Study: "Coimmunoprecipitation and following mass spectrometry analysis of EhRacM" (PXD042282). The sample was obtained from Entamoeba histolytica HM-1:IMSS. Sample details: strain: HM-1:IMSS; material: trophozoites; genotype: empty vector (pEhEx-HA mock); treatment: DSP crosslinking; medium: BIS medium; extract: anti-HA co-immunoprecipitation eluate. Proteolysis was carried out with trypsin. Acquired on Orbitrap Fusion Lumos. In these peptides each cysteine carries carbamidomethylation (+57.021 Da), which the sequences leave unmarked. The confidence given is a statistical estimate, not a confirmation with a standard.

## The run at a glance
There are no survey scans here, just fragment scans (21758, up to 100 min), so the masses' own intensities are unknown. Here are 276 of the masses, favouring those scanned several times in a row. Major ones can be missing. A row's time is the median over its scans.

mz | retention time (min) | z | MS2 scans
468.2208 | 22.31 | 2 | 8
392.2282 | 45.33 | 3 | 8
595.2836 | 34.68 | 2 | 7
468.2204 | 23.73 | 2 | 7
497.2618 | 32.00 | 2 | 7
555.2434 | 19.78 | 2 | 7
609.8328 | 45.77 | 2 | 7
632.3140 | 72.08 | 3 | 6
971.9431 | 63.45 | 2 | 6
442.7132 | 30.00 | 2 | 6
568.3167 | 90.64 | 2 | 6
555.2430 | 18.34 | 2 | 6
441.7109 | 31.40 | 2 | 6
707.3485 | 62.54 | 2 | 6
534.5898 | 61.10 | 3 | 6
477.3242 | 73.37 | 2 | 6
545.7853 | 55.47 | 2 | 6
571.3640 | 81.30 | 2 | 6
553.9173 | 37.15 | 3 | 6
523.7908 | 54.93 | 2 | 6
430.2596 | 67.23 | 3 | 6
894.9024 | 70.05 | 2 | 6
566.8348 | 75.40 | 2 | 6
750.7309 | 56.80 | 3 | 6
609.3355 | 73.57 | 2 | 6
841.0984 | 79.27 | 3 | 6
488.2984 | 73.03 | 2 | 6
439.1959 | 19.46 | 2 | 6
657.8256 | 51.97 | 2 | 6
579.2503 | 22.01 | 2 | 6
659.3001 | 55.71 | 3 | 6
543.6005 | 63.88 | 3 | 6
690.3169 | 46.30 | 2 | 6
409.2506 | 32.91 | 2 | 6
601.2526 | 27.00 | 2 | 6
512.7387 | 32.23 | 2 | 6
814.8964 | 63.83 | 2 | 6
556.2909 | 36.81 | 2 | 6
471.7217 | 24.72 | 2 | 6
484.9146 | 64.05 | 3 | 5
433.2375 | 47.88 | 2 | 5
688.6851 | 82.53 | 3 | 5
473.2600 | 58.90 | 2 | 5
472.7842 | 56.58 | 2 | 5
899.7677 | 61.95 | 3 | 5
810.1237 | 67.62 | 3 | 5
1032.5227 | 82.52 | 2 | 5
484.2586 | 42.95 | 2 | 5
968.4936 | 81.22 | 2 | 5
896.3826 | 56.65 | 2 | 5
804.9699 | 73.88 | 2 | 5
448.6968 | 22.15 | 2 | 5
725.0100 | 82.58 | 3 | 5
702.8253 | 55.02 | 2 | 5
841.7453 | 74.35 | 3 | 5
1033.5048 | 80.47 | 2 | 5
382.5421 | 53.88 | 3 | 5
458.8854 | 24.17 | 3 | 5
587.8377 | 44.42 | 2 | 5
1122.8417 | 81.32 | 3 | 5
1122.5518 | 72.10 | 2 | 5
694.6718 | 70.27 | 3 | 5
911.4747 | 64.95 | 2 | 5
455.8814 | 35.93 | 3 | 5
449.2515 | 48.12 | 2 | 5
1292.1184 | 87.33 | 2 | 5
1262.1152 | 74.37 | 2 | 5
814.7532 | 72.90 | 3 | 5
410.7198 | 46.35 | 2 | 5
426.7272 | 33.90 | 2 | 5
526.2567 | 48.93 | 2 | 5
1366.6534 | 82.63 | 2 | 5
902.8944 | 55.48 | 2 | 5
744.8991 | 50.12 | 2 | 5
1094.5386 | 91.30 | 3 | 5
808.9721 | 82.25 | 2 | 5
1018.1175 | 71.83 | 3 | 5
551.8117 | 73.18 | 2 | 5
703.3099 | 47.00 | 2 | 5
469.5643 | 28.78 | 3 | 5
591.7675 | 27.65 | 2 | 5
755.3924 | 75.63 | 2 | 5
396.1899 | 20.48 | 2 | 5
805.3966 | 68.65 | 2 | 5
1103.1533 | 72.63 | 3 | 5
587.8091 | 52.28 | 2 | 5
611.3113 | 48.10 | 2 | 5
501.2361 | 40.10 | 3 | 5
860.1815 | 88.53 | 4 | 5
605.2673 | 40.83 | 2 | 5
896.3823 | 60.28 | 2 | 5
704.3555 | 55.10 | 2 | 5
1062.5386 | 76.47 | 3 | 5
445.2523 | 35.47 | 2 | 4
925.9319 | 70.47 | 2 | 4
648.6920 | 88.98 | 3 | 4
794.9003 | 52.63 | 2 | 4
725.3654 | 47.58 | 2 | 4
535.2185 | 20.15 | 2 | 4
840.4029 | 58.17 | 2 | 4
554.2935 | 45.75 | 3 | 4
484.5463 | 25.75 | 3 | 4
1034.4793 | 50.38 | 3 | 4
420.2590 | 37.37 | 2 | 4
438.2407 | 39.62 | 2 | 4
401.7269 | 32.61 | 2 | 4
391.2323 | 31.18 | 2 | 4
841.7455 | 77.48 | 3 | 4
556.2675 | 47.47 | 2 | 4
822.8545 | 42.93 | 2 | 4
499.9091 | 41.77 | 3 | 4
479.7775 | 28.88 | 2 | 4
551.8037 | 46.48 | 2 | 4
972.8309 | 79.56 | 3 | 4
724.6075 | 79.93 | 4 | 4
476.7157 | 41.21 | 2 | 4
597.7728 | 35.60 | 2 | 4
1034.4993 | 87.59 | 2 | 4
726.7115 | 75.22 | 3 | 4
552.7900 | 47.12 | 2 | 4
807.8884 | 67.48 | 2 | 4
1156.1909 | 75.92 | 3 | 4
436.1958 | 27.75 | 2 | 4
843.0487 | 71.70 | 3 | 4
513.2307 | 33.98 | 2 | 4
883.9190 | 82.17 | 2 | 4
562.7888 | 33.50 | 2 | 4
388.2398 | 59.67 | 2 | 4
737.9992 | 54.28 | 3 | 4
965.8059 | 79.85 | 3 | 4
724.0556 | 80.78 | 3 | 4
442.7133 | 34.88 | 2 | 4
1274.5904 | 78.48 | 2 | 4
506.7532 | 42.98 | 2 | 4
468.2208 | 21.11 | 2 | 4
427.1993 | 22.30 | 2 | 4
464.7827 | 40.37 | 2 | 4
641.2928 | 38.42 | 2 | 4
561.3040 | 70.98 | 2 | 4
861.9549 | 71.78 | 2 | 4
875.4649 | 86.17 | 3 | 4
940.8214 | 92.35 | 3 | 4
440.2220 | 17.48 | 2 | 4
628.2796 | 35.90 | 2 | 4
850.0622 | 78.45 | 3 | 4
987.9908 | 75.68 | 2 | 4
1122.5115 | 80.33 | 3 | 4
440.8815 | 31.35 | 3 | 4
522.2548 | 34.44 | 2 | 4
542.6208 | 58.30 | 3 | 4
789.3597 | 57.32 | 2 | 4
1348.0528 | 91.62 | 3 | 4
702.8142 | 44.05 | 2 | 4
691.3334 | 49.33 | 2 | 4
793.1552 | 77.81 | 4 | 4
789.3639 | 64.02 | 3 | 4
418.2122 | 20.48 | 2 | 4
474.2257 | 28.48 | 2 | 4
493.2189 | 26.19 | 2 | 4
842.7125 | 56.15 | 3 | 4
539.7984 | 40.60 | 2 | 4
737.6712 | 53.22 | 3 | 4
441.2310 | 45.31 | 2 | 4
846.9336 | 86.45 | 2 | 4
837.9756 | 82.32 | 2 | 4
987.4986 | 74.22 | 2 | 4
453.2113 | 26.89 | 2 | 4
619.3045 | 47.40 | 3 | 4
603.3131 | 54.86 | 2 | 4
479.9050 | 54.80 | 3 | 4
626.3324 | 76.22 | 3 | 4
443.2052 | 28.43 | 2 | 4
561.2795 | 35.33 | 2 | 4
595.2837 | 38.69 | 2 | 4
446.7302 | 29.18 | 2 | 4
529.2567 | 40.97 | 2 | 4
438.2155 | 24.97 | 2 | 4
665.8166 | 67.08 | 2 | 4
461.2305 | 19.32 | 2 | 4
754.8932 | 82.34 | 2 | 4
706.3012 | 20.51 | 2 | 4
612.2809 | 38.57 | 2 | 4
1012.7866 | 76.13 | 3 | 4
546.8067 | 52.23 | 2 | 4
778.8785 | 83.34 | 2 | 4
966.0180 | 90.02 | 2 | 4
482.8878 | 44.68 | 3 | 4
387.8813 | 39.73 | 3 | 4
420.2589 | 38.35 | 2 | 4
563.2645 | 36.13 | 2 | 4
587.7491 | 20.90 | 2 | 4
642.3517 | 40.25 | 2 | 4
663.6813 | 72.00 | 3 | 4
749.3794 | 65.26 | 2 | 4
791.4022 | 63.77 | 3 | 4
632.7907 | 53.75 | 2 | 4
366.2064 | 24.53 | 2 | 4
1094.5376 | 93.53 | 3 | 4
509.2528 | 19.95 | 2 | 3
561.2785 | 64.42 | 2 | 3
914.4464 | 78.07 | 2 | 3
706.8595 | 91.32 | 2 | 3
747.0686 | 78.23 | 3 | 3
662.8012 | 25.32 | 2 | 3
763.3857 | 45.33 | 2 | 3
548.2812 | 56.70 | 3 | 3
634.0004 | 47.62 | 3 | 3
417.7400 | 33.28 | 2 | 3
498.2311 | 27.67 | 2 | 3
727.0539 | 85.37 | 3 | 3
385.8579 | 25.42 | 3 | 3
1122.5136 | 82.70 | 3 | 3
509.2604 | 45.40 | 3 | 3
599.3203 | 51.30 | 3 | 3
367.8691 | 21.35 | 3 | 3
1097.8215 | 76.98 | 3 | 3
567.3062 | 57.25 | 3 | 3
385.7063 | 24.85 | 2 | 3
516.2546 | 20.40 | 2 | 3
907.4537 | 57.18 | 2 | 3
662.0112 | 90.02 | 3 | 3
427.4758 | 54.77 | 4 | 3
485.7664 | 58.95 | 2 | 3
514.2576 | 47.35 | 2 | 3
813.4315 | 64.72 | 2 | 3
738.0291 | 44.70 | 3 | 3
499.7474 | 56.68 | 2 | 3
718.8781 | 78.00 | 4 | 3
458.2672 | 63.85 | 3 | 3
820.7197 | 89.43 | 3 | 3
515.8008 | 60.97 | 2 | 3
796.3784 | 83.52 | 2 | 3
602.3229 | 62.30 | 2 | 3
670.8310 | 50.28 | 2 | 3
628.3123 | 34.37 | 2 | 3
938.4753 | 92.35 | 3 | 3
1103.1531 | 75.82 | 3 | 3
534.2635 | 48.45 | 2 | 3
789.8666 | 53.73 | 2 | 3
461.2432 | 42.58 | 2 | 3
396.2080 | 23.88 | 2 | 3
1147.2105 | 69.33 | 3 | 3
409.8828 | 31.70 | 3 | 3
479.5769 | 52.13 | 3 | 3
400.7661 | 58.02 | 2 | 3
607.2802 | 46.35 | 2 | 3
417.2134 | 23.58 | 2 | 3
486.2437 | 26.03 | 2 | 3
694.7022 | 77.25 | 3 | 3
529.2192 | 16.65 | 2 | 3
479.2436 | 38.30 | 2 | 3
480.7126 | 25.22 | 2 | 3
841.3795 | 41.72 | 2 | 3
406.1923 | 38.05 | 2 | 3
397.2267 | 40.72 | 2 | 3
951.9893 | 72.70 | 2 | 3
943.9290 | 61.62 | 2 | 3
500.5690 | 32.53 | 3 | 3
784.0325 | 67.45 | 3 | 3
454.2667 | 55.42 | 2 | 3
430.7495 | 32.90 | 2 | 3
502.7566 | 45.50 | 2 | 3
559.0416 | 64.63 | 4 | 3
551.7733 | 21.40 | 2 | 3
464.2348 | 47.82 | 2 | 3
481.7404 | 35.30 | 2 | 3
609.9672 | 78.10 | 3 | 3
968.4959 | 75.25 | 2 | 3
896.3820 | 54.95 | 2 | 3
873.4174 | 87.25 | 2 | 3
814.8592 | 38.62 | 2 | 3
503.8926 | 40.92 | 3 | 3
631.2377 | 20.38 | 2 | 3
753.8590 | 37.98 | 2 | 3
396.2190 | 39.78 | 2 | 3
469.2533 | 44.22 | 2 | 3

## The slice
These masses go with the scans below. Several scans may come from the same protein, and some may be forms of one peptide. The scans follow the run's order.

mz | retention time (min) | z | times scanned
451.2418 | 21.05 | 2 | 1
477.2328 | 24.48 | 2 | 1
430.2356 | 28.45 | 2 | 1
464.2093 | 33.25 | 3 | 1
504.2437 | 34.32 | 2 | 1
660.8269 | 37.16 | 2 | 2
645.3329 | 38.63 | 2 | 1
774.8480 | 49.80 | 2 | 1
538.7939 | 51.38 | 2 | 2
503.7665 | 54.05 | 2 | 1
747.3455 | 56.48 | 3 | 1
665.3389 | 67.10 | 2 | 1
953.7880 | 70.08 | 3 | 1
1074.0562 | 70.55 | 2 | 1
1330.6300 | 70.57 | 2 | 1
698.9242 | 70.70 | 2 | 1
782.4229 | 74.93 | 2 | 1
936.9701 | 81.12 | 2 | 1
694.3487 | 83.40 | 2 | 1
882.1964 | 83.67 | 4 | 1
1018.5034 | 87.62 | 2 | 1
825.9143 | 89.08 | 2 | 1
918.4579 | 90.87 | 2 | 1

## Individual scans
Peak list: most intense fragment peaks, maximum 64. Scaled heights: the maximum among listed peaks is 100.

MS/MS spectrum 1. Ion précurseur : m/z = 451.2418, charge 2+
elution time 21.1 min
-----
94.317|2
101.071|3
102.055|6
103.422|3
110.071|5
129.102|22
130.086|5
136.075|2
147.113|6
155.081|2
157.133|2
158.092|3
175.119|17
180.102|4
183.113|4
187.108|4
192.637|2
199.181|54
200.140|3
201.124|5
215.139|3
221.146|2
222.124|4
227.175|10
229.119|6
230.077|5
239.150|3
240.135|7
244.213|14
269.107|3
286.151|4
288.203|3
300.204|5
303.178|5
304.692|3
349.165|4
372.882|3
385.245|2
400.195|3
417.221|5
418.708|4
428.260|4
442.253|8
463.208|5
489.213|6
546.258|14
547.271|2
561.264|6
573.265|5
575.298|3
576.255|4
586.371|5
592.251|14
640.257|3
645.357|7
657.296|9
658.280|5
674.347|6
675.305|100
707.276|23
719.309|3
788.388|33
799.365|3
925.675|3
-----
Ions assigned: {"imm(Q)": 101.071, "imm(E)": 102.055, "y1-NH3+": 158.092, "y1+": 175.119, "a2+": 199.181, "b2+": 227.175, "y2-NH3+": 286.151, "y2+": 303.178, "y3-NH3+": 400.195, "y3+": 417.221, "y4+": 546.258, "y5-H2O+": 657.296, "y5-NH3+": 658.280, "y5+": 675.305, "y6+": 788.388}
Shortlist: {"IIEENQR": "99%"}
Source protein: Uncharacterized protein (EHI_092360, C4LUZ9)

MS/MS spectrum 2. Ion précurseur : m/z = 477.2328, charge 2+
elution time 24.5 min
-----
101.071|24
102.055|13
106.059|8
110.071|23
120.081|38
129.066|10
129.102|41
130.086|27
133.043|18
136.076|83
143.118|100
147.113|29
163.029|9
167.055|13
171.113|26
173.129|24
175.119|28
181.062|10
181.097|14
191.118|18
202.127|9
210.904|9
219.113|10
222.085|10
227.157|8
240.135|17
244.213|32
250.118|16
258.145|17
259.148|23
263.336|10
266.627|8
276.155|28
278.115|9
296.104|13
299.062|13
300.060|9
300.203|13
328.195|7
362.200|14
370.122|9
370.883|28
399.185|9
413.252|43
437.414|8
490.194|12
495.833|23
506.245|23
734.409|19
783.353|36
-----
Ions assigned: {"imm(E)": 102.055, "y1-H2O+": 129.102, "y1-NH3+": 130.086, "imm(Y)": 136.076, "a2+": 143.118, "y1+": 147.113, "b2+": 171.113, "y2-H2O+": 258.145, "y2+": 276.155, "y4+": 506.245, "y6+": 783.353}
Shortlist: {"AVNYTEEK": "65%"}
Source protein: Serine/threonine-protein phosphatase (EHI_067900, C4LTY6), if the peptide is right

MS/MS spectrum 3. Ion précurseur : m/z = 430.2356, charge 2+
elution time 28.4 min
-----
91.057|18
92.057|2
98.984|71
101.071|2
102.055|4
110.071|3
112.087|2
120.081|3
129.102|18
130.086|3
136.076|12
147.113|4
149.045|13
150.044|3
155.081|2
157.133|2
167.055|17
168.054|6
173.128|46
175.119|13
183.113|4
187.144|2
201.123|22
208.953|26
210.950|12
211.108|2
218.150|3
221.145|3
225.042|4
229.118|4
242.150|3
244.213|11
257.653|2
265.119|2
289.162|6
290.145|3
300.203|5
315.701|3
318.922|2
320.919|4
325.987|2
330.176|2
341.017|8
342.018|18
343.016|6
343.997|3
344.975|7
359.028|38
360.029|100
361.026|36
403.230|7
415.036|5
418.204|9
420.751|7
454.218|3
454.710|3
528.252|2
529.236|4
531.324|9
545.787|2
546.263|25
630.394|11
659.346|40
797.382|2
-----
Ions assigned: {"imm(Q)": 101.071, "imm(E)": 102.055, "imm(R-NH3)": 112.087, "a2+": 173.128, "y1+": 175.119, "b2-H2O+": 183.113, "b2+": 201.123, "y4-NH3++": 265.119, "y2+": 289.162, "y5++": 330.176, "y3+": 418.204, "y4-H2O+": 528.252, "y4-NH3+": 529.236, "y4+": 546.263, "y5+": 659.346}
Shortlist: {"SIIQENR": "99%"}
Source protein: Uncharacterized protein (EHI_092360, C4LUZ9)

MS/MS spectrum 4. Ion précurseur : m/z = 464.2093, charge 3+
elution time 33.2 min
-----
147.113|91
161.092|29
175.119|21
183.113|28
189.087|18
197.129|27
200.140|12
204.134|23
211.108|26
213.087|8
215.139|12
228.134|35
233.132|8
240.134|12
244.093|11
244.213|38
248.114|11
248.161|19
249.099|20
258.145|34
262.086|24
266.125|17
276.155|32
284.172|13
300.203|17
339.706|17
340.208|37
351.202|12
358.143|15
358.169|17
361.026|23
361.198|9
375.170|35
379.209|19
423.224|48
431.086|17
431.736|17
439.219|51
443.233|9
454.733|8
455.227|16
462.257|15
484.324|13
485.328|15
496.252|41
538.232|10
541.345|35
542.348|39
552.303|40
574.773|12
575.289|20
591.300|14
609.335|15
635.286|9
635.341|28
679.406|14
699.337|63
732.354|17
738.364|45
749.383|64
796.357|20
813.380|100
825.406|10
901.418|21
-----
Ions assigned: {"y1+": 147.113, "y2+": 284.172, "y4+": 575.289, "y5+": 738.364, "y6+": 901.418}
Shortlist: {"VGGEM(+15.99)YYYQHK": "65%"}
Source protein: Uncharacterized protein (EHI_092360, C4LUZ9), if the peptide is right
Probably co-isolated: LNM(+15.99)LYEK/2 at m/z 463.74, with b2+ 228.134, y2+ 276.155, b3+ 375.170, y3+ 439.219, y4+ 552.303, y5+ 699.337, y6+ 813.380

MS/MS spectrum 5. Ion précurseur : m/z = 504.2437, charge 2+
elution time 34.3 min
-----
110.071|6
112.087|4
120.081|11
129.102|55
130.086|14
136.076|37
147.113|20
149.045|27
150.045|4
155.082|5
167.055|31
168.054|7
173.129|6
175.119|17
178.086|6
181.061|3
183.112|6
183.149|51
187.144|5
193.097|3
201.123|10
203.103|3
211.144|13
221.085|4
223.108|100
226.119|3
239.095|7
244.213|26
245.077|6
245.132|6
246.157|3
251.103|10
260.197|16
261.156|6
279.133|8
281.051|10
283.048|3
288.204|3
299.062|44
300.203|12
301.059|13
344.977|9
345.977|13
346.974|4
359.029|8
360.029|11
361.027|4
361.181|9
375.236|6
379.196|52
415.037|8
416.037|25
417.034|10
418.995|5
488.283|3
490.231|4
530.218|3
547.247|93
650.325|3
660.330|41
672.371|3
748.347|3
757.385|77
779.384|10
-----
Ions assigned: {"imm(R-NH3)": 112.087, "imm(Y)": 136.076, "y1+": 175.119, "internal PI-CO": 183.149, "internal PI": 211.144, "a2+": 223.108, "b2+": 251.103, "y3+": 361.181, "y7++": 379.196, "y5-NH3+": 530.218, "y5+": 547.247, "y6+": 660.330, "y7+": 757.385}
Shortlist: {"SYPIGEGER": "99%"}
Source protein: Uncharacterized protein (EHI_092360, C4LUZ9)

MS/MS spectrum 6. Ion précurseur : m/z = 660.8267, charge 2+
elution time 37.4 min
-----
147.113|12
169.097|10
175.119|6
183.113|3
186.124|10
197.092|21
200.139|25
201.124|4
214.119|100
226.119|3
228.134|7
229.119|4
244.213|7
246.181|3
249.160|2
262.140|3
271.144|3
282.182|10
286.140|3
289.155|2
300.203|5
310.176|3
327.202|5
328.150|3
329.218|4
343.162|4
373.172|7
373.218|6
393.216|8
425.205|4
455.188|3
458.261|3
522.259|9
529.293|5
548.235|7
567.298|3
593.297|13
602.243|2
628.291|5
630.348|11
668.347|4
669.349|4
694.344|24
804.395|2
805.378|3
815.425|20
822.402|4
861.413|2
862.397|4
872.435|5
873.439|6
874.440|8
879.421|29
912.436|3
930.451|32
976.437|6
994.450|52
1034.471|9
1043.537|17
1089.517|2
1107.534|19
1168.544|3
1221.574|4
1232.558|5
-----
Ions assigned: {"y1+": 147.113, "b2-H2O+": 169.097, "y2-H2O+": 186.124, "b3-H2O+": 282.182, "y8+": 804.395, "y9+": 861.413, "y12+": 1221.574}
Shortlist: {"VSICGCGVLGNGK": "45%"}
Source protein: Leucine-rich repeat containing protein (EHI_048850, B1N5H1), if the peptide is right
Probably co-isolated: GDICGFTGHPTR/2 at m/z 659.30, with y1+ 175.119, b3+ 286.140, y3+ 373.218, y5+ 567.298, y6+ 668.347, y8+ 872.435

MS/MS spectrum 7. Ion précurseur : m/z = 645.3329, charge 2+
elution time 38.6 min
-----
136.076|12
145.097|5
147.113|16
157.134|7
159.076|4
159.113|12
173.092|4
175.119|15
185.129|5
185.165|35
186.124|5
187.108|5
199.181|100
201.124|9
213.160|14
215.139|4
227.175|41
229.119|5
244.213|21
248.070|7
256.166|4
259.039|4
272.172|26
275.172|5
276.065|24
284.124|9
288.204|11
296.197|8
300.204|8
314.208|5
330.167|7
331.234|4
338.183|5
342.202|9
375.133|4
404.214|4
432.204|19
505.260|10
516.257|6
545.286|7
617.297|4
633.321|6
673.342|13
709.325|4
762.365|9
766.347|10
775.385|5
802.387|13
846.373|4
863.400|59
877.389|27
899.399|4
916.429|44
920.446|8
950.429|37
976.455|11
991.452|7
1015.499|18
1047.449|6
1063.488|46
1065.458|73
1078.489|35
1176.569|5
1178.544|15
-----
Ions assigned: {"y1+": 147.113, "a2+": 199.181, "b2+": 227.175, "y2+": 275.172, "b3-H2O+": 296.197, "b3+": 314.208, "y3+": 404.214, "y4+": 505.260, "y5+": 633.321, "y6+": 762.365, "y7+": 877.389, "y8+": 976.455, "b9+": 1015.499, "y9+": 1063.488, "y10+": 1176.569}
Shortlist: {"LLSVDEQTEQK": "99%"}
Source protein: Uncharacterized protein (EHI_092360, C4LUZ9)
Probably co-isolated: DCVNEQCIPR/2 at m/z 645.78, with y1+ 175.119, y2+ 272.172, b2+ 276.065, b3+ 375.133, y4+ 545.286, y5+ 673.342, y6+ 802.387, y7+ 916.429

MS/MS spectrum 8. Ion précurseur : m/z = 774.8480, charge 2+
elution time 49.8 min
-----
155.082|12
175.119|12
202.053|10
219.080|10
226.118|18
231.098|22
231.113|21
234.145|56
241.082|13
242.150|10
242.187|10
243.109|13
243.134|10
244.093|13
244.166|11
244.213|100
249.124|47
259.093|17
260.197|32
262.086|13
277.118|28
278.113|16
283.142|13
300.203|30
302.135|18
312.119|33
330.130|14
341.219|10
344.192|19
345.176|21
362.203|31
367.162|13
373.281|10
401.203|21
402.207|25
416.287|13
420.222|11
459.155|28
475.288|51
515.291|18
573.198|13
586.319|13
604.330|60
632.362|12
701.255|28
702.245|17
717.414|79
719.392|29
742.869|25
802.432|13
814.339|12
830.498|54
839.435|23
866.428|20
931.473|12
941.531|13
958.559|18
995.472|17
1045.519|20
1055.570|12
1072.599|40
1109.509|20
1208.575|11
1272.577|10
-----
Ions assigned: {"y2-H2O+": 242.187, "a2+": 249.124, "y2+": 260.197, "b2+": 277.118, "y4+": 416.287, "y6+": 632.362, "y7+": 719.392, "y8-CH4SO+": 802.432, "y8+": 866.428, "y9-CH4SO+": 931.473, "y9+": 995.472, "y10-CH4SO+": 1045.519, "y10+": 1109.509, "y11-CH4SO+": 1208.575, "y11+": 1272.577}
Shortlist: {"EFYNEM(+15.99)SSEGVIK": "99%"}
Source protein: Uncharacterized protein (EHI_092360, C4LUZ9)
Probably co-isolated: EEAM(+15.99)NQIIELQSK/2 at m/z 774.88, with y2+ 234.145, b2+ 259.093, b3+ 330.130, y3+ 362.203, y4+ 475.288, y5+ 604.330, y6+ 717.414, y7+ 830.498, y8+ 958.559, y9+ 1072.599

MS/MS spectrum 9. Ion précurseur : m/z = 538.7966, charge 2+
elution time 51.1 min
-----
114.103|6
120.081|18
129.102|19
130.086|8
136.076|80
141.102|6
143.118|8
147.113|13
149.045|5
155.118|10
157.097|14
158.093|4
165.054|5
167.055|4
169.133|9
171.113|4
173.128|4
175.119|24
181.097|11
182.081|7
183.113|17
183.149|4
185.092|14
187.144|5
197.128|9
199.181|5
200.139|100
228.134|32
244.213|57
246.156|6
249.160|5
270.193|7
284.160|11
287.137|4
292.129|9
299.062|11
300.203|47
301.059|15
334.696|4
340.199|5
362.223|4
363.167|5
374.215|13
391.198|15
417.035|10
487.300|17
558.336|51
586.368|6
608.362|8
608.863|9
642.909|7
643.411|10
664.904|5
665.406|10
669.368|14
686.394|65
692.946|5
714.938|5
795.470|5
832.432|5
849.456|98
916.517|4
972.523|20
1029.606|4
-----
Ions assigned: {"imm(Y)": 136.076, "y1-NH3+": 158.093, "y1+": 175.119, "a2+": 200.139, "b2+": 228.134, "y2+": 246.156, "internal YQ": 292.129, "internal YQA": 363.167, "y3+": 374.215, "b3+": 391.198, "y4+": 487.300, "y5+": 558.336, "y6-NH3+": 669.368, "y6+": 686.394, "y7-NH3+": 832.432, "y7+": 849.456}
Shortlist: {"NLYQAIQAR": "99%"}
Source protein: Protein kinase, putative (EHI_118080, C4LYZ2)

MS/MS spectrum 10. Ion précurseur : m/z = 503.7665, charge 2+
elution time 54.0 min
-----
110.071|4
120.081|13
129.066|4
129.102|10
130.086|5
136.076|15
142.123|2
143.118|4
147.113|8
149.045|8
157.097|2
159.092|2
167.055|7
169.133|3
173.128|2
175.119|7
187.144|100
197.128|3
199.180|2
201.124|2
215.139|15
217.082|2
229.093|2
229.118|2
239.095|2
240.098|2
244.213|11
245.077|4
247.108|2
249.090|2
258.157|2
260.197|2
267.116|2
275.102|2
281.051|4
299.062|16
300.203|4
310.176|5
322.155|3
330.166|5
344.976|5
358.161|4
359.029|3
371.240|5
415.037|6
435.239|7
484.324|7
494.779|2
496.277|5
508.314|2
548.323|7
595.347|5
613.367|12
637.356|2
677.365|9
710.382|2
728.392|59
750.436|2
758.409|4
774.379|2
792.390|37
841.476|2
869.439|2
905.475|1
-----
Ions assigned: {"y1+": 175.119, "a2+": 187.144, "b2-H2O+": 197.128, "internal LD-CO": 201.124, "b2+": 215.139, "internal DE-CO": 217.082, "internal LD": 229.118, "internal DE": 245.077, "y2-CH4SO+": 258.157, "y2+": 322.155, "b3+": 330.166, "internal LDE": 358.161, "y3-CH4SO+": 371.240, "y3+": 435.239, "y4-CH4SO+": 484.324, "y4+": 548.323, "y5-CH4SO+": 613.367, "y5+": 677.365, "y6-CH4SO+": 728.392, "y6-H2O+": 774.379, "y6+": 792.390, "y7-CH4SO+": 841.476, "y7+": 905.475}
Shortlist: {"TLDELIM(+15.99)R": "99%"}
Source protein: Protein kinase, putative (EHI_118080, C4LYZ2)

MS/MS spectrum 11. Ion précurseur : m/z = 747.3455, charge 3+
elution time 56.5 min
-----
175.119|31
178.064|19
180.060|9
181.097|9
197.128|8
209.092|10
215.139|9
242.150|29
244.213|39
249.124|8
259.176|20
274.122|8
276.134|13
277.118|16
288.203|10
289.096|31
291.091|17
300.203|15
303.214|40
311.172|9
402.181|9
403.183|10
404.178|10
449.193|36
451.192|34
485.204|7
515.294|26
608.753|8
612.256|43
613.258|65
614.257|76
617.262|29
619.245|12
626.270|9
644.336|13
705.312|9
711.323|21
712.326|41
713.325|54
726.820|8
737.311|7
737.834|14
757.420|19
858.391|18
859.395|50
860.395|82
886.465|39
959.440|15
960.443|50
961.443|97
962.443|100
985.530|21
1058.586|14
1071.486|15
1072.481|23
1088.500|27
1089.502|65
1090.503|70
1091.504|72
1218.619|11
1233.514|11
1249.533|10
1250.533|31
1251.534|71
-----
Ions assigned: {"y1+": 175.119, "b2-NH3+": 209.092, "y2+": 303.214, "b4-NH3+": 485.204, "y4+": 515.294, "y5+": 644.336, "y6+": 757.420, "y7+": 886.465, "y8+": 985.530}
Shortlist: {"QPFEYEM(+15.99)ENAVELEPDKR": "90%"}
Source protein: Protein kinase, putative (EHI_118080, C4LYZ2)

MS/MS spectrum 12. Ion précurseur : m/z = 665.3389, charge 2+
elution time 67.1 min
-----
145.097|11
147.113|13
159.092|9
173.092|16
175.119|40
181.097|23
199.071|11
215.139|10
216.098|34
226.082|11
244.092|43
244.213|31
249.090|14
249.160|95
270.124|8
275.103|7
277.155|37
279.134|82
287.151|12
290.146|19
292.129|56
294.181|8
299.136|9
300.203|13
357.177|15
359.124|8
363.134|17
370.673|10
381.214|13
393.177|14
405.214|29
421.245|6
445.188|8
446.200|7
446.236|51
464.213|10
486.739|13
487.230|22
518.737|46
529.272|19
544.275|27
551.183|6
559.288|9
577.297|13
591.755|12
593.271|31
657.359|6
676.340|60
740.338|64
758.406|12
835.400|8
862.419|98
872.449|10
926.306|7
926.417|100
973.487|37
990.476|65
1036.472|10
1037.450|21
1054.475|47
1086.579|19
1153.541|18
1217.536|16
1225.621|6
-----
Ions assigned: {"y1+": 147.113, "a2+": 216.098, "b2-H2O+": 226.082, "b2+": 244.092, "y2-NH3+": 277.155, "y2+": 294.181, "b3+": 357.177, "y3+": 381.214, "y4+": 544.275, "y5+": 657.359, "y6+": 758.406, "y7+": 872.449, "y8+": 973.487, "y9+": 1086.579}
Shortlist: {"NELTNTIYSFK": "99%"}
Source protein: Uncharacterized protein (EHI_092360, C4LUZ9)
Probably co-isolated: IYQWFM(+15.99)GVDR/2 at m/z 665.82, with y1+ 175.119, y2+ 290.146, b3+ 405.214, y4+ 446.236, y5+ 593.271, y6+ 740.338, y7+ 926.417, y8+ 1054.475, y9+ 1217.536

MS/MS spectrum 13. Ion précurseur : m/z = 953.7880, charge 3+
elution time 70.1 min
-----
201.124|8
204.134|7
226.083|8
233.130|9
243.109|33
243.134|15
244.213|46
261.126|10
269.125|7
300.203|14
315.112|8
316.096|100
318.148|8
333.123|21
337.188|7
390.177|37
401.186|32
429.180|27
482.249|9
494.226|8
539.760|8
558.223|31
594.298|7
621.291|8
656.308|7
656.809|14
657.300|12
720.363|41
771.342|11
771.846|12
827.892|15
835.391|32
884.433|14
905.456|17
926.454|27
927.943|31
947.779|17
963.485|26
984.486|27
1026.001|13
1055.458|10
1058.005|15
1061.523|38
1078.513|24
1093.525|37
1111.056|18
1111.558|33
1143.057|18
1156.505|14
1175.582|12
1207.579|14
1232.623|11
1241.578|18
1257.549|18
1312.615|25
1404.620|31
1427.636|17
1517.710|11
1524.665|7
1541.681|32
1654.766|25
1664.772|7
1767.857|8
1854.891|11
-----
Ions assigned: {"internal LS": 201.124, "internal M(+15.99)L-CO": 233.130, "internal LE": 243.134, "internal M(+15.99)L": 261.126, "b3-CH4SO+": 269.125, "b3-H2O+": 315.112, "b3-NH3+": 316.096, "internal GM(+15.99)L": 318.148, "b3+": 333.123, "b4-NH3+": 429.180, "y9++": 482.249, "y10++": 539.760, "b5-NH3+": 558.223, "y11++": 621.291, "b6-H2O+": 656.308, "y12++": 656.809, "y7+": 720.363, "y14++": 771.342, "y14++ isotope": 771.846, "y15++": 827.892, "y8+": 835.391, "y16++": 884.433, "y17++": 927.943, "prec-H2O+++": 947.779, "y9+": 963.485, "y18++": 984.486, "y19-CH4SO++": 1026.001, "y19++": 1058.005, "y20-CH4SO++": 1061.523, "y10+": 1078.513, "y20++": 1093.525, "y21-CH4SO++": 1111.056, "y21-CH4SO++ isotope": 1111.558, "y21++": 1143.057, "y22-CH4SO++": 1175.582, "y22++": 1207.579, "y11+": 1241.578, "y12+": 1312.615, "y13+": 1427.636, "y14-NH3+": 1524.665, "y14+": 1541.681, "y15+": 1654.766, "y16+": 1767.857, "y17+": 1854.891}
Shortlist: {"QGM(+15.99)LEVAM(+15.99)LSLLNDAYDKDGSSNTVR": "99%"}
Source protein: Protein kinase, putative (EHI_118080, C4LYZ2)

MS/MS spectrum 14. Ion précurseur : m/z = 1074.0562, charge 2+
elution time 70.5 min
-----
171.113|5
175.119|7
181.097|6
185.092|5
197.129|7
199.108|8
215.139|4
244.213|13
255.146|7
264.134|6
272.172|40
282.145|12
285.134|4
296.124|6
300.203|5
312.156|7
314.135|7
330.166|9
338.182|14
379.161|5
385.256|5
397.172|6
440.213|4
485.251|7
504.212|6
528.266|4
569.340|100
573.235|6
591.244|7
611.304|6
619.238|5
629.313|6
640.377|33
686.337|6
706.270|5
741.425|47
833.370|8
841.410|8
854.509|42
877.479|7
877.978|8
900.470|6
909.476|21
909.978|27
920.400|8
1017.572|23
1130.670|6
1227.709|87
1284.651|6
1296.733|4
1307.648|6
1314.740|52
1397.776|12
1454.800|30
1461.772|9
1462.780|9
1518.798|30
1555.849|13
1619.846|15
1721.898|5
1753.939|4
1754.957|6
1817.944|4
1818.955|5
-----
Ions assigned: {"internal PT-CO": 171.113, "y1+": 175.119, "internal PT-H2O": 181.097, "internal SP": 185.092, "b2-H2O+": 197.129, "internal PT": 199.108, "b2+": 215.139, "y2-NH3+": 255.146, "y2+": 272.172, "internal TDP-H2O": 296.124, "b3-H2O+": 312.156, "internal TDP": 314.135, "b3+": 330.166, "y3+": 385.256, "internal PTTGM(+15.99)": 504.212, "b5+": 528.266, "y5+": 569.340, "internal PTTGM(+15.99)S": 591.244, "b6-H2O+": 611.304, "b6+": 629.313, "y6+": 640.377, "b7+": 686.337, "y7+": 741.425, "b8+": 833.370, "y8+": 854.509, "y17-CH4SO++": 877.479, "y17-CH4SO++ isotope": 877.978, "y17-H2O++": 900.470, "y17++": 909.476, "y17++ isotope": 909.978, "b9+": 920.400, "y9+": 1017.572, "y11+": 1227.709, "y12-H2O+": 1296.733, "y12+": 1314.740, "y13-CH4SO+": 1397.776, "y14-CH4SO+": 1454.800, "y13+": 1461.772, "y13+ isotope": 1462.780, "y14+": 1518.798, "y15-CH4SO+": 1555.849, "y15+": 1619.846, "y17-CH4SO+": 1753.939, "y17-CH4SO+ isotope": 1754.957, "y17+": 1817.944, "y17+ isotope": 1818.955}
Shortlist: {"LTDPTTGM(+15.99)SPLYLTAPSIPR": "99%"}
Source protein: Protein kinase, putative (EHI_118080, C4LYZ2)

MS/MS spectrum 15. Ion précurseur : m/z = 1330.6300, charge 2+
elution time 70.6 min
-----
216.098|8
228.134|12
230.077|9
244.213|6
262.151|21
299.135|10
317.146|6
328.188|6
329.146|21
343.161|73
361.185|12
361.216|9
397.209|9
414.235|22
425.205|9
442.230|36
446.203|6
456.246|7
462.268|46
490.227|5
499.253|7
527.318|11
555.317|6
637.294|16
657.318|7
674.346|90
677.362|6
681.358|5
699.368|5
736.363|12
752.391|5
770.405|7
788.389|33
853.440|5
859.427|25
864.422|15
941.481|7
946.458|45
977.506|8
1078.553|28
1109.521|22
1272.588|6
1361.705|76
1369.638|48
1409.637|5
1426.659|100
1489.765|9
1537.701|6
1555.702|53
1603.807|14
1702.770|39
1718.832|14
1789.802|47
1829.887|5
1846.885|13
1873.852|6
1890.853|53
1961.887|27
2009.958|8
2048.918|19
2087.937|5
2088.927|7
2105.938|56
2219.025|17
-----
Ions assigned: {"internal GSA": 216.098, "b2+": 228.134, "internal ND": 230.077, "y2+": 262.151, "internal GSAT": 317.146, "internal DVL": 328.188, "internal NDV": 329.146, "b3+": 343.161, "y3+": 361.216, "a4+": 414.235, "b4-NH3+": 425.205, "b4+": 442.230, "y4+": 462.268, "a5+": 527.318, "b5+": 555.317, "y6-NH3+": 657.318, "y6+": 674.346, "b7-H2O+": 681.358, "b7+": 699.368, "b8-H2O+": 752.391, "b8+": 770.405, "y7+": 788.389, "b9-H2O+": 853.440, "y8+": 859.427, "y9+": 946.458, "y10+": 1109.521, "y11+": 1272.588, "y12+": 1369.638, "y13-NH3+": 1409.637, "y13+": 1426.659, "y14-H2O+": 1537.701, "y14+": 1555.702, "y15+": 1702.770, "y16+": 1789.802, "y17+": 1890.853, "y18+": 1961.887, "y19+": 2048.918, "y20-H2O+": 2087.937, "y20-NH3+": 2088.927, "y20+": 2105.938, "y21+": 2219.025}
Shortlist: {"LNDVLGSATSFEGPYYSANPDTVSR": "99%"}
Source protein: Protein kinase, putative (EHI_118080, C4LYZ2)

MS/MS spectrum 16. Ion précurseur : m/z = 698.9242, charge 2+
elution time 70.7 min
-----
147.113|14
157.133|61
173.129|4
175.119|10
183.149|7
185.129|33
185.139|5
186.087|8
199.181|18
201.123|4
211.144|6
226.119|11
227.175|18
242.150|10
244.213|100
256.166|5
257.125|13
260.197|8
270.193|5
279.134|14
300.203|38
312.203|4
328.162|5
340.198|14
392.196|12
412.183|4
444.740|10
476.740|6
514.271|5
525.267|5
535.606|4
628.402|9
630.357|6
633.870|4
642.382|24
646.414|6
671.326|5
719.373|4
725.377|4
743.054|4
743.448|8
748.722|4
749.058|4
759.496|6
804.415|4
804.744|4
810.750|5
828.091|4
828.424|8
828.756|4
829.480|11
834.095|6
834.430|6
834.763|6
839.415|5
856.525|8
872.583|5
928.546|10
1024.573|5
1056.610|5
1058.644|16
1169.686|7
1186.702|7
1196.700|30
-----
Ions assigned: {"y1+": 147.113, "a2+": 183.149, "b2+": 211.144, "y2+": 260.197, "b5+": 525.267, "y6-H2O+": 628.402, "y12-NH3++": 633.870, "y12++": 642.382, "y6+": 646.414, "y7+": 759.496, "y8+": 872.583, "b10+": 1024.573, "y10+": 1058.644, "y11-NH3+": 1169.686, "y11+": 1186.702}
Shortlist: {"IPQGEILSSVIIK": "99%"}
Source protein: Uncharacterized protein (EHI_092360, C4LUZ9)

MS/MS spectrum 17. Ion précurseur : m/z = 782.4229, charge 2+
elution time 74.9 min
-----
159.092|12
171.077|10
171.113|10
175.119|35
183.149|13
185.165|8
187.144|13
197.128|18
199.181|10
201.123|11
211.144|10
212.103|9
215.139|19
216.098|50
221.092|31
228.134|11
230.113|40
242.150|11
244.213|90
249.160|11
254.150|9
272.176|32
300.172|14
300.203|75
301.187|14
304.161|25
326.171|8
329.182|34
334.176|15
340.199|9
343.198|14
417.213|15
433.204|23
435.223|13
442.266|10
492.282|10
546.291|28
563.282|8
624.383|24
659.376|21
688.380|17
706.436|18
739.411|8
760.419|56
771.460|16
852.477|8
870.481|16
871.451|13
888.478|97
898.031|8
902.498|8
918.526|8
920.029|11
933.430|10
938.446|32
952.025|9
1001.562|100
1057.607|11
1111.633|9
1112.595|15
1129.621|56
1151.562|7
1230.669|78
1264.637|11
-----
Ions assigned: {"internal GI": 171.113, "y1+": 175.119, "internal IT-CO": 187.144, "internal IT-H2O": 197.128, "internal TQ-H2O": 212.103, "internal IT": 215.139, "b2+": 221.092, "internal TQ": 230.113, "internal QL": 242.150, "y2+": 304.161, "b3+": 334.176, "internal ITQ": 343.198, "b4-H2O+": 417.213, "y3+": 433.204, "b4+": 435.223, "y8-H2O++": 492.282, "y4+": 546.291, "b5+": 563.282, "y5+": 659.376, "y6+": 760.419, "y7-NH3+": 871.451, "y7+": 888.478, "y8+": 1001.562, "y9-NH3+": 1112.595, "y9+": 1129.621, "y10+": 1230.669}
Shortlist: {"YGITQLQTIIEER": "99%"}
Source protein: Uncharacterized protein (EHI_092360, C4LUZ9)

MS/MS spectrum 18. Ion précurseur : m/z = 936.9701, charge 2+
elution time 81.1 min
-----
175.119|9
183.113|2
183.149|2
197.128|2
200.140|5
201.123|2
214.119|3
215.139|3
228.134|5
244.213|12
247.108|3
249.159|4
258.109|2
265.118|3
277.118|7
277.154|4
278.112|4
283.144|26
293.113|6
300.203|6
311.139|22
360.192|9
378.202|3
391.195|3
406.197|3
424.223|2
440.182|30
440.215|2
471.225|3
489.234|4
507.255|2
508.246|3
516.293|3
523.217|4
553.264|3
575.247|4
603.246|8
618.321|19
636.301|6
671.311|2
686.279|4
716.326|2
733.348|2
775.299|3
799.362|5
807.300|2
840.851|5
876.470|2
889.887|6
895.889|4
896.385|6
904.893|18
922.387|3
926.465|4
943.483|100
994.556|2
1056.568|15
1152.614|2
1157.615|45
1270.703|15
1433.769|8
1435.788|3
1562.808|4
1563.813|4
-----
Ions assigned: {"y1+": 175.119, "internal IS-H2O": 183.113, "internal IT-H2O": 197.128, "internal NI-CO": 200.140, "internal IS": 201.123, "internal IT": 215.139, "internal NI": 228.134, "internal YI-CO": 249.159, "internal EY-CO": 265.118, "internal FE": 277.118, "internal YI": 277.154, "a2+": 283.144, "internal EY": 293.113, "b2+": 311.139, "internal YIT-H2O": 360.192, "internal YIT": 378.202, "y3+": 391.195, "internal EYI": 406.197, "b3+": 440.182, "internal PIDN": 440.215, "internal FEYI": 553.264, "a4+": 575.247, "b4+": 603.246, "y5+": 618.321, "b5+": 716.326, "y6+": 733.348, "b6-H2O+": 799.362, "y8-NH3+": 926.465, "y8+": 943.483, "y9+": 1056.568, "y10+": 1157.615, "y11+": 1270.703, "y12+": 1433.769, "y13+": 1562.808, "y13+ isotope": 1563.813}
Shortlist: {"YFEYITIPIDNISER": "99%"}
Source protein: Uncharacterized protein (EHI_092360, C4LUZ9)

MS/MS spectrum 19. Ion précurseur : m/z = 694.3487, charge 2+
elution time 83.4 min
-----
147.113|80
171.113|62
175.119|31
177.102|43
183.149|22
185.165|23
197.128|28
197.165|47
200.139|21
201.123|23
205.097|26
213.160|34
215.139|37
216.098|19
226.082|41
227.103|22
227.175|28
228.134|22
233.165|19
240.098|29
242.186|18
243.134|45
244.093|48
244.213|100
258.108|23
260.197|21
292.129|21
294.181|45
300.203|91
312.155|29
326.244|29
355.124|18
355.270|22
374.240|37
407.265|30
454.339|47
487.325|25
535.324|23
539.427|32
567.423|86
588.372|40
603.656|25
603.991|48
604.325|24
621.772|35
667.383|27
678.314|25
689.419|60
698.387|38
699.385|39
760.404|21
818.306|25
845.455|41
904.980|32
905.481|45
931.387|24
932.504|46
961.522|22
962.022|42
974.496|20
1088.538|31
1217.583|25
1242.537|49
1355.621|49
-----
Ions assigned: {"y1+": 147.113, "b2+": 171.113, "y2+": 294.181, "y3+": 407.265, "y4+": 535.324, "y5+": 698.387, "y6+": 845.455, "y7+": 974.496, "y8+": 1088.538, "y9+": 1217.583}
Shortlist: {"GIENEFYQLFK": "99%"}
Source protein: Uncharacterized protein (EHI_092360, C4LUZ9)

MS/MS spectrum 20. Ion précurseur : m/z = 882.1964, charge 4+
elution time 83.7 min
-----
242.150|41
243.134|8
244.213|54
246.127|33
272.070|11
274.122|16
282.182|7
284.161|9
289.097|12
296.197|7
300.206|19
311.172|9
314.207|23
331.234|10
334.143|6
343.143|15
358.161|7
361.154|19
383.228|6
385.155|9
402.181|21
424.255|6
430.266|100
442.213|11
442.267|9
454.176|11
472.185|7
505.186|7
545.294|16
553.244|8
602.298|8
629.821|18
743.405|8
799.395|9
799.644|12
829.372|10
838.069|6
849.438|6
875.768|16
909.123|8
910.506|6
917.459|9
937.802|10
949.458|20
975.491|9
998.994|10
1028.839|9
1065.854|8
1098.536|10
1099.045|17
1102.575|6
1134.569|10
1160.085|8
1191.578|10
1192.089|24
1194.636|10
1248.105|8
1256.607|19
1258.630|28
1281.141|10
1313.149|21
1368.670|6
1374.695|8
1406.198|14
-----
Ions assigned: {"internal LQ": 242.150, "internal LE": 243.134, "internal CL-CO": 246.127, "internal CL": 274.122, "internal PVS": 284.161, "internal QC": 289.097, "b3-H2O+": 296.197, "b3+": 314.207, "internal CLS-H2O": 343.143, "internal LED": 358.161, "internal CLS": 361.154, "internal LQC": 402.181, "b4-H2O+": 424.255, "y4+": 430.266, "b4+": 442.267, "y5+": 545.294, "b5+": 602.298, "y11++": 629.821, "y13++": 743.405, "y22+++": 838.069, "y23+++": 875.768, "y16-CH4SO++": 917.459, "y25+++": 937.802, "y16++": 949.458, "y26+++": 975.491, "y17++": 998.994, "y27+++": 1028.839, "y19++": 1099.045, "b20++": 1134.569, "y21-CH4SO++": 1160.085, "y21++": 1192.089, "y11-CH4SO+": 1194.636, "y22-NH3++": 1248.105, "y22++": 1256.607, "b11+": 1258.630, "y23-CH4SO++": 1281.141, "y23++": 1313.149, "y25++": 1406.198}
Shortlist: {"SLLQCLSVLEDASIVHCDVKPENM(+15.99)LIDPVSK": "99%"}
Source protein: Protein kinase, putative (EHI_118080, C4LYZ2)

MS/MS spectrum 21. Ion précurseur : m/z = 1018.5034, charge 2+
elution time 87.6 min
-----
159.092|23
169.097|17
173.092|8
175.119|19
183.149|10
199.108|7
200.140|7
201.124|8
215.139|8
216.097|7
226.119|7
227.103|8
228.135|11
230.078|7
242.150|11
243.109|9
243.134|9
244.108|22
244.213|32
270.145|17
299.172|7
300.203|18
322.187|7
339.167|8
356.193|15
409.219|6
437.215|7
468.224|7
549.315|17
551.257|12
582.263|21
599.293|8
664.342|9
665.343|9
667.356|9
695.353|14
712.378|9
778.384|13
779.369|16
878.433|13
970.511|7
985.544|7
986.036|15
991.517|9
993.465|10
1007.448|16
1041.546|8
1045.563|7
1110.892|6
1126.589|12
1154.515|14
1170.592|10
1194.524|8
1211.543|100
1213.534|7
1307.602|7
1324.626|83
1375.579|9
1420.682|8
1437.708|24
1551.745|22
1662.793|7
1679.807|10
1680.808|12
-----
Ions assigned: {"imm(W)": 159.092, "y1+": 175.119, "internal NI-CO": 200.140, "internal NI": 228.135, "internal ND": 230.078, "internal IQ": 242.150, "internal QN": 243.109, "b2+": 244.108, "internal GIQ": 299.172, "y2+": 322.187, "internal IQN": 356.193, "b4-NH3+": 468.224, "y4+": 549.315, "b5-NH3+": 582.263, "b5+": 599.293, "y5+": 664.342, "b6-NH3+": 695.353, "b6+": 712.378, "y6+": 778.384, "y8+": 1007.448, "y9+": 1154.515, "y10-NH3+": 1194.524, "y10+": 1211.543, "y11-NH3+": 1307.602, "y11+": 1324.626, "y12-NH3+": 1420.682, "y12+": 1437.708, "y13+": 1551.745, "y14-NH3+": 1662.793, "y14+": 1679.807, "y14+ isotope": 1680.808}
Shortlist: {"WGIQNIIGFNDNDNIFR": "99%"}
Source protein: Uncharacterized protein (EHI_092360, C4LUZ9)

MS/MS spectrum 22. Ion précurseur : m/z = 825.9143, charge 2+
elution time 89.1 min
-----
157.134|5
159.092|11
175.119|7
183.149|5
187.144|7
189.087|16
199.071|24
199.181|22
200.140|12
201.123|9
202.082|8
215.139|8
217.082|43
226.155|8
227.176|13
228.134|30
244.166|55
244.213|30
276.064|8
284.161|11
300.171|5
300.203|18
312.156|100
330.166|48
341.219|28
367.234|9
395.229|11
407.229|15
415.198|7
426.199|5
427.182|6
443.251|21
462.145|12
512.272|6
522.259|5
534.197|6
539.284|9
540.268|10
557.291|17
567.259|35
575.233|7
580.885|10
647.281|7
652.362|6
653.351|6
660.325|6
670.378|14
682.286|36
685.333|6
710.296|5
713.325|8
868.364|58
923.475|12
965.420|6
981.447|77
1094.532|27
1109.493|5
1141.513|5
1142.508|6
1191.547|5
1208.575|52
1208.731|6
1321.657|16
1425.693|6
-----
Ions assigned: {"imm(W)": 159.092, "internal TL-CO": 187.144, "a2+": 189.087, "b2-H2O+": 199.071, "internal LL-CO": 199.181, "internal LN-CO": 200.140, "internal TL": 215.139, "b2+": 217.082, "y2-H2O+": 226.155, "internal LL": 227.176, "internal LN": 228.134, "y2+": 244.166, "internal DC": 276.064, "internal LW": 300.171, "b3-H2O+": 312.156, "b3+": 330.166, "internal LLN": 341.219, "y3+": 407.229, "internal LWD": 415.198, "b4+": 443.251, "internal WDC": 462.145, "b5-H2O+": 539.284, "b5-NH3+": 540.268, "b5+": 557.291, "y4+": 567.259, "b6-H2O+": 652.362, "b6-NH3+": 653.351, "b6+": 670.378, "y5+": 682.286, "y6+": 868.364, "y7+": 981.447, "y8+": 1094.532, "y9-NH3+": 1191.547, "y9+": 1208.575, "y10+": 1321.657}
Shortlist: {"DTLLNILWDCYPK": "99%"}
Source protein: Uncharacterized protein (EHI_092360, C4LUZ9)

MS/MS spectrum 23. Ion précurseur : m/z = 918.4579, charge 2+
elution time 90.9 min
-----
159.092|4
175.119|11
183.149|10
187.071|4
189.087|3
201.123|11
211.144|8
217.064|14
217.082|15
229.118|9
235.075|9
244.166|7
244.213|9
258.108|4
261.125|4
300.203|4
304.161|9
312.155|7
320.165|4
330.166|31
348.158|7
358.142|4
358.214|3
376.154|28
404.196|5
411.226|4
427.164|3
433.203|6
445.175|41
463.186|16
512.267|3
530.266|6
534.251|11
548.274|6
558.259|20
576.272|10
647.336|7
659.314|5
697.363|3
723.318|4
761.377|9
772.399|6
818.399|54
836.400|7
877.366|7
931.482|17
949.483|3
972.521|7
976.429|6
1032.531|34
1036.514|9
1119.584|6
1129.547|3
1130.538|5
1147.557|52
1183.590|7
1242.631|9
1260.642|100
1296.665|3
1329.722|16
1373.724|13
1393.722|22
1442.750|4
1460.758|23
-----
Ions assigned: {"y1+": 175.119, "a2+": 201.123, "internal M(+15.99)S-H2O": 217.064, "b2+": 229.118, "internal M(+15.99)S": 235.075, "internal LM(+15.99)": 261.125, "y2+": 304.161, "b3-CH4SO+": 312.155, "a3+": 348.158, "b3-H2O+": 358.142, "b3+": 376.154, "y3+": 433.203, "b4-H2O+": 445.175, "b4+": 463.186, "b5-CH4SO+": 512.267, "y4+": 534.251, "a5+": 548.274, "b5-H2O+": 558.259, "b5+": 576.272, "y5+": 647.336, "y6+": 761.377, "y7+": 818.399, "y8+": 931.482, "y9+": 1032.531, "y10-H2O+": 1129.547, "y10-NH3+": 1130.538, "y10+": 1147.557, "y11-H2O+": 1242.631, "y11+": 1260.642, "y12+": 1373.724, "y13-H2O+": 1442.750, "y13+": 1460.758}
Shortlist: {"DLM(+15.99)SILDTIGNITEER": "99%"}
Source protein: Uncharacterized protein (EHI_092360, C4LUZ9)
Probably co-isolated: TDLLPLFSIIM(+15.99)TACPK/2 at m/z 918.49, with b2+ 217.082, y2+ 244.166, b3+ 330.166, y3+ 404.196, y6+ 723.318, y7+ 836.400, y8+ 949.483, y9+ 1036.514, y10+ 1183.590, y11+ 1296.665, y12+ 1393.722

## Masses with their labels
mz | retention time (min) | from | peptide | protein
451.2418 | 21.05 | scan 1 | IIEENQR | Uncharacterized protein (C4LUZ9)
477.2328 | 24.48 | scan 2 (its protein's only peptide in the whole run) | AVNYTEEK (uncertain) | Serine/threonine-protein phosphatase (C4LTY6), if the peptide is right (rests on one peptide)
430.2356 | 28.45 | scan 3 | SIIQENR | Uncharacterized protein (C4LUZ9)
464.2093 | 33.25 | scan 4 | VGGEM(+15.99)YYYQHK (uncertain) | Uncharacterized protein (C4LUZ9), if the peptide is right
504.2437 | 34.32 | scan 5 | SYPIGEGER | Uncharacterized protein (C4LUZ9)
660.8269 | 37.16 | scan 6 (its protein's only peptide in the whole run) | VSICGCGVLGNGK (only a guess) | Leucine-rich repeat containing protein (B1N5H1), if the peptide is right (rests on one peptide)
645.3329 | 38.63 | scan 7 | LLSVDEQTEQK | Uncharacterized protein (C4LUZ9)
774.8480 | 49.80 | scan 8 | EFYNEM(+15.99)SSEGVIK | Uncharacterized protein (C4LUZ9)
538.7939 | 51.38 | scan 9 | NLYQAIQAR | Protein kinase, putative (C4LYZ2)
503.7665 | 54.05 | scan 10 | TLDELIM(+15.99)R | Protein kinase, putative (C4LYZ2)
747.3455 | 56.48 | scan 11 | QPFEYEM(+15.99)ENAVELEPDKR | Protein kinase, putative (C4LYZ2)
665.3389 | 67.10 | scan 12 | NELTNTIYSFK | Uncharacterized protein (C4LUZ9)
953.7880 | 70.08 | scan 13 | QGM(+15.99)LEVAM(+15.99)LSLLNDAYDKDGSSNTVR | Protein kinase, putative (C4LYZ2)
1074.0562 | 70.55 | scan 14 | LTDPTTGM(+15.99)SPLYLTAPSIPR | Protein kinase, putative (C4LYZ2)
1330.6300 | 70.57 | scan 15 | LNDVLGSATSFEGPYYSANPDTVSR | Protein kinase, putative (C4LYZ2)
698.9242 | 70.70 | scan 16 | IPQGEILSSVIIK | Uncharacterized protein (C4LUZ9)
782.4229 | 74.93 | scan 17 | YGITQLQTIIEER | Uncharacterized protein (C4LUZ9)
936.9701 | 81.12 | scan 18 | YFEYITIPIDNISER | Uncharacterized protein (C4LUZ9)
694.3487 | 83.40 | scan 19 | GIENEFYQLFK | Uncharacterized protein (C4LUZ9)
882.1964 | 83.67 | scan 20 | SLLQCLSVLEDASIVHCDVKPENM(+15.99)LIDPVSK | Protein kinase, putative (C4LYZ2)
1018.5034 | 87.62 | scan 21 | WGIQNIIGFNDNDNIFR | Uncharacterized protein (C4LUZ9)
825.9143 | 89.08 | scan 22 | DTLLNILWDCYPK | Uncharacterized protein (C4LUZ9)
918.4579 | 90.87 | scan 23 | DLM(+15.99)SILDTIGNITEER | Uncharacterized protein (C4LUZ9)

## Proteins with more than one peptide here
- Scans 1, 3, 5, 7, 8, 12, 16, 17, 18, 19, 21, 22 and 23: 13 peptides of Uncharacterized protein (EHI_092360, C4LUZ9). These scans cover residues 114-126, 174-180, 192-206, 940-955, 1238-1254, 1699-1711, 1952-1960, 2087-2097, 2232-2238, 2395-2405, 2430-2440, 2650-2662 and 2726-2738 of its 2772 residues. Scan 4 may belong here too.
- Scans 9, 10, 11, 13, 14, 15 and 20: 7 peptides of Protein kinase, putative (EHI_118080, C4LYZ2). These scans cover residues 50-69, 85-109, 150-175, 196-204, 220-250, 360-377 and 383-390 of its 675 residues.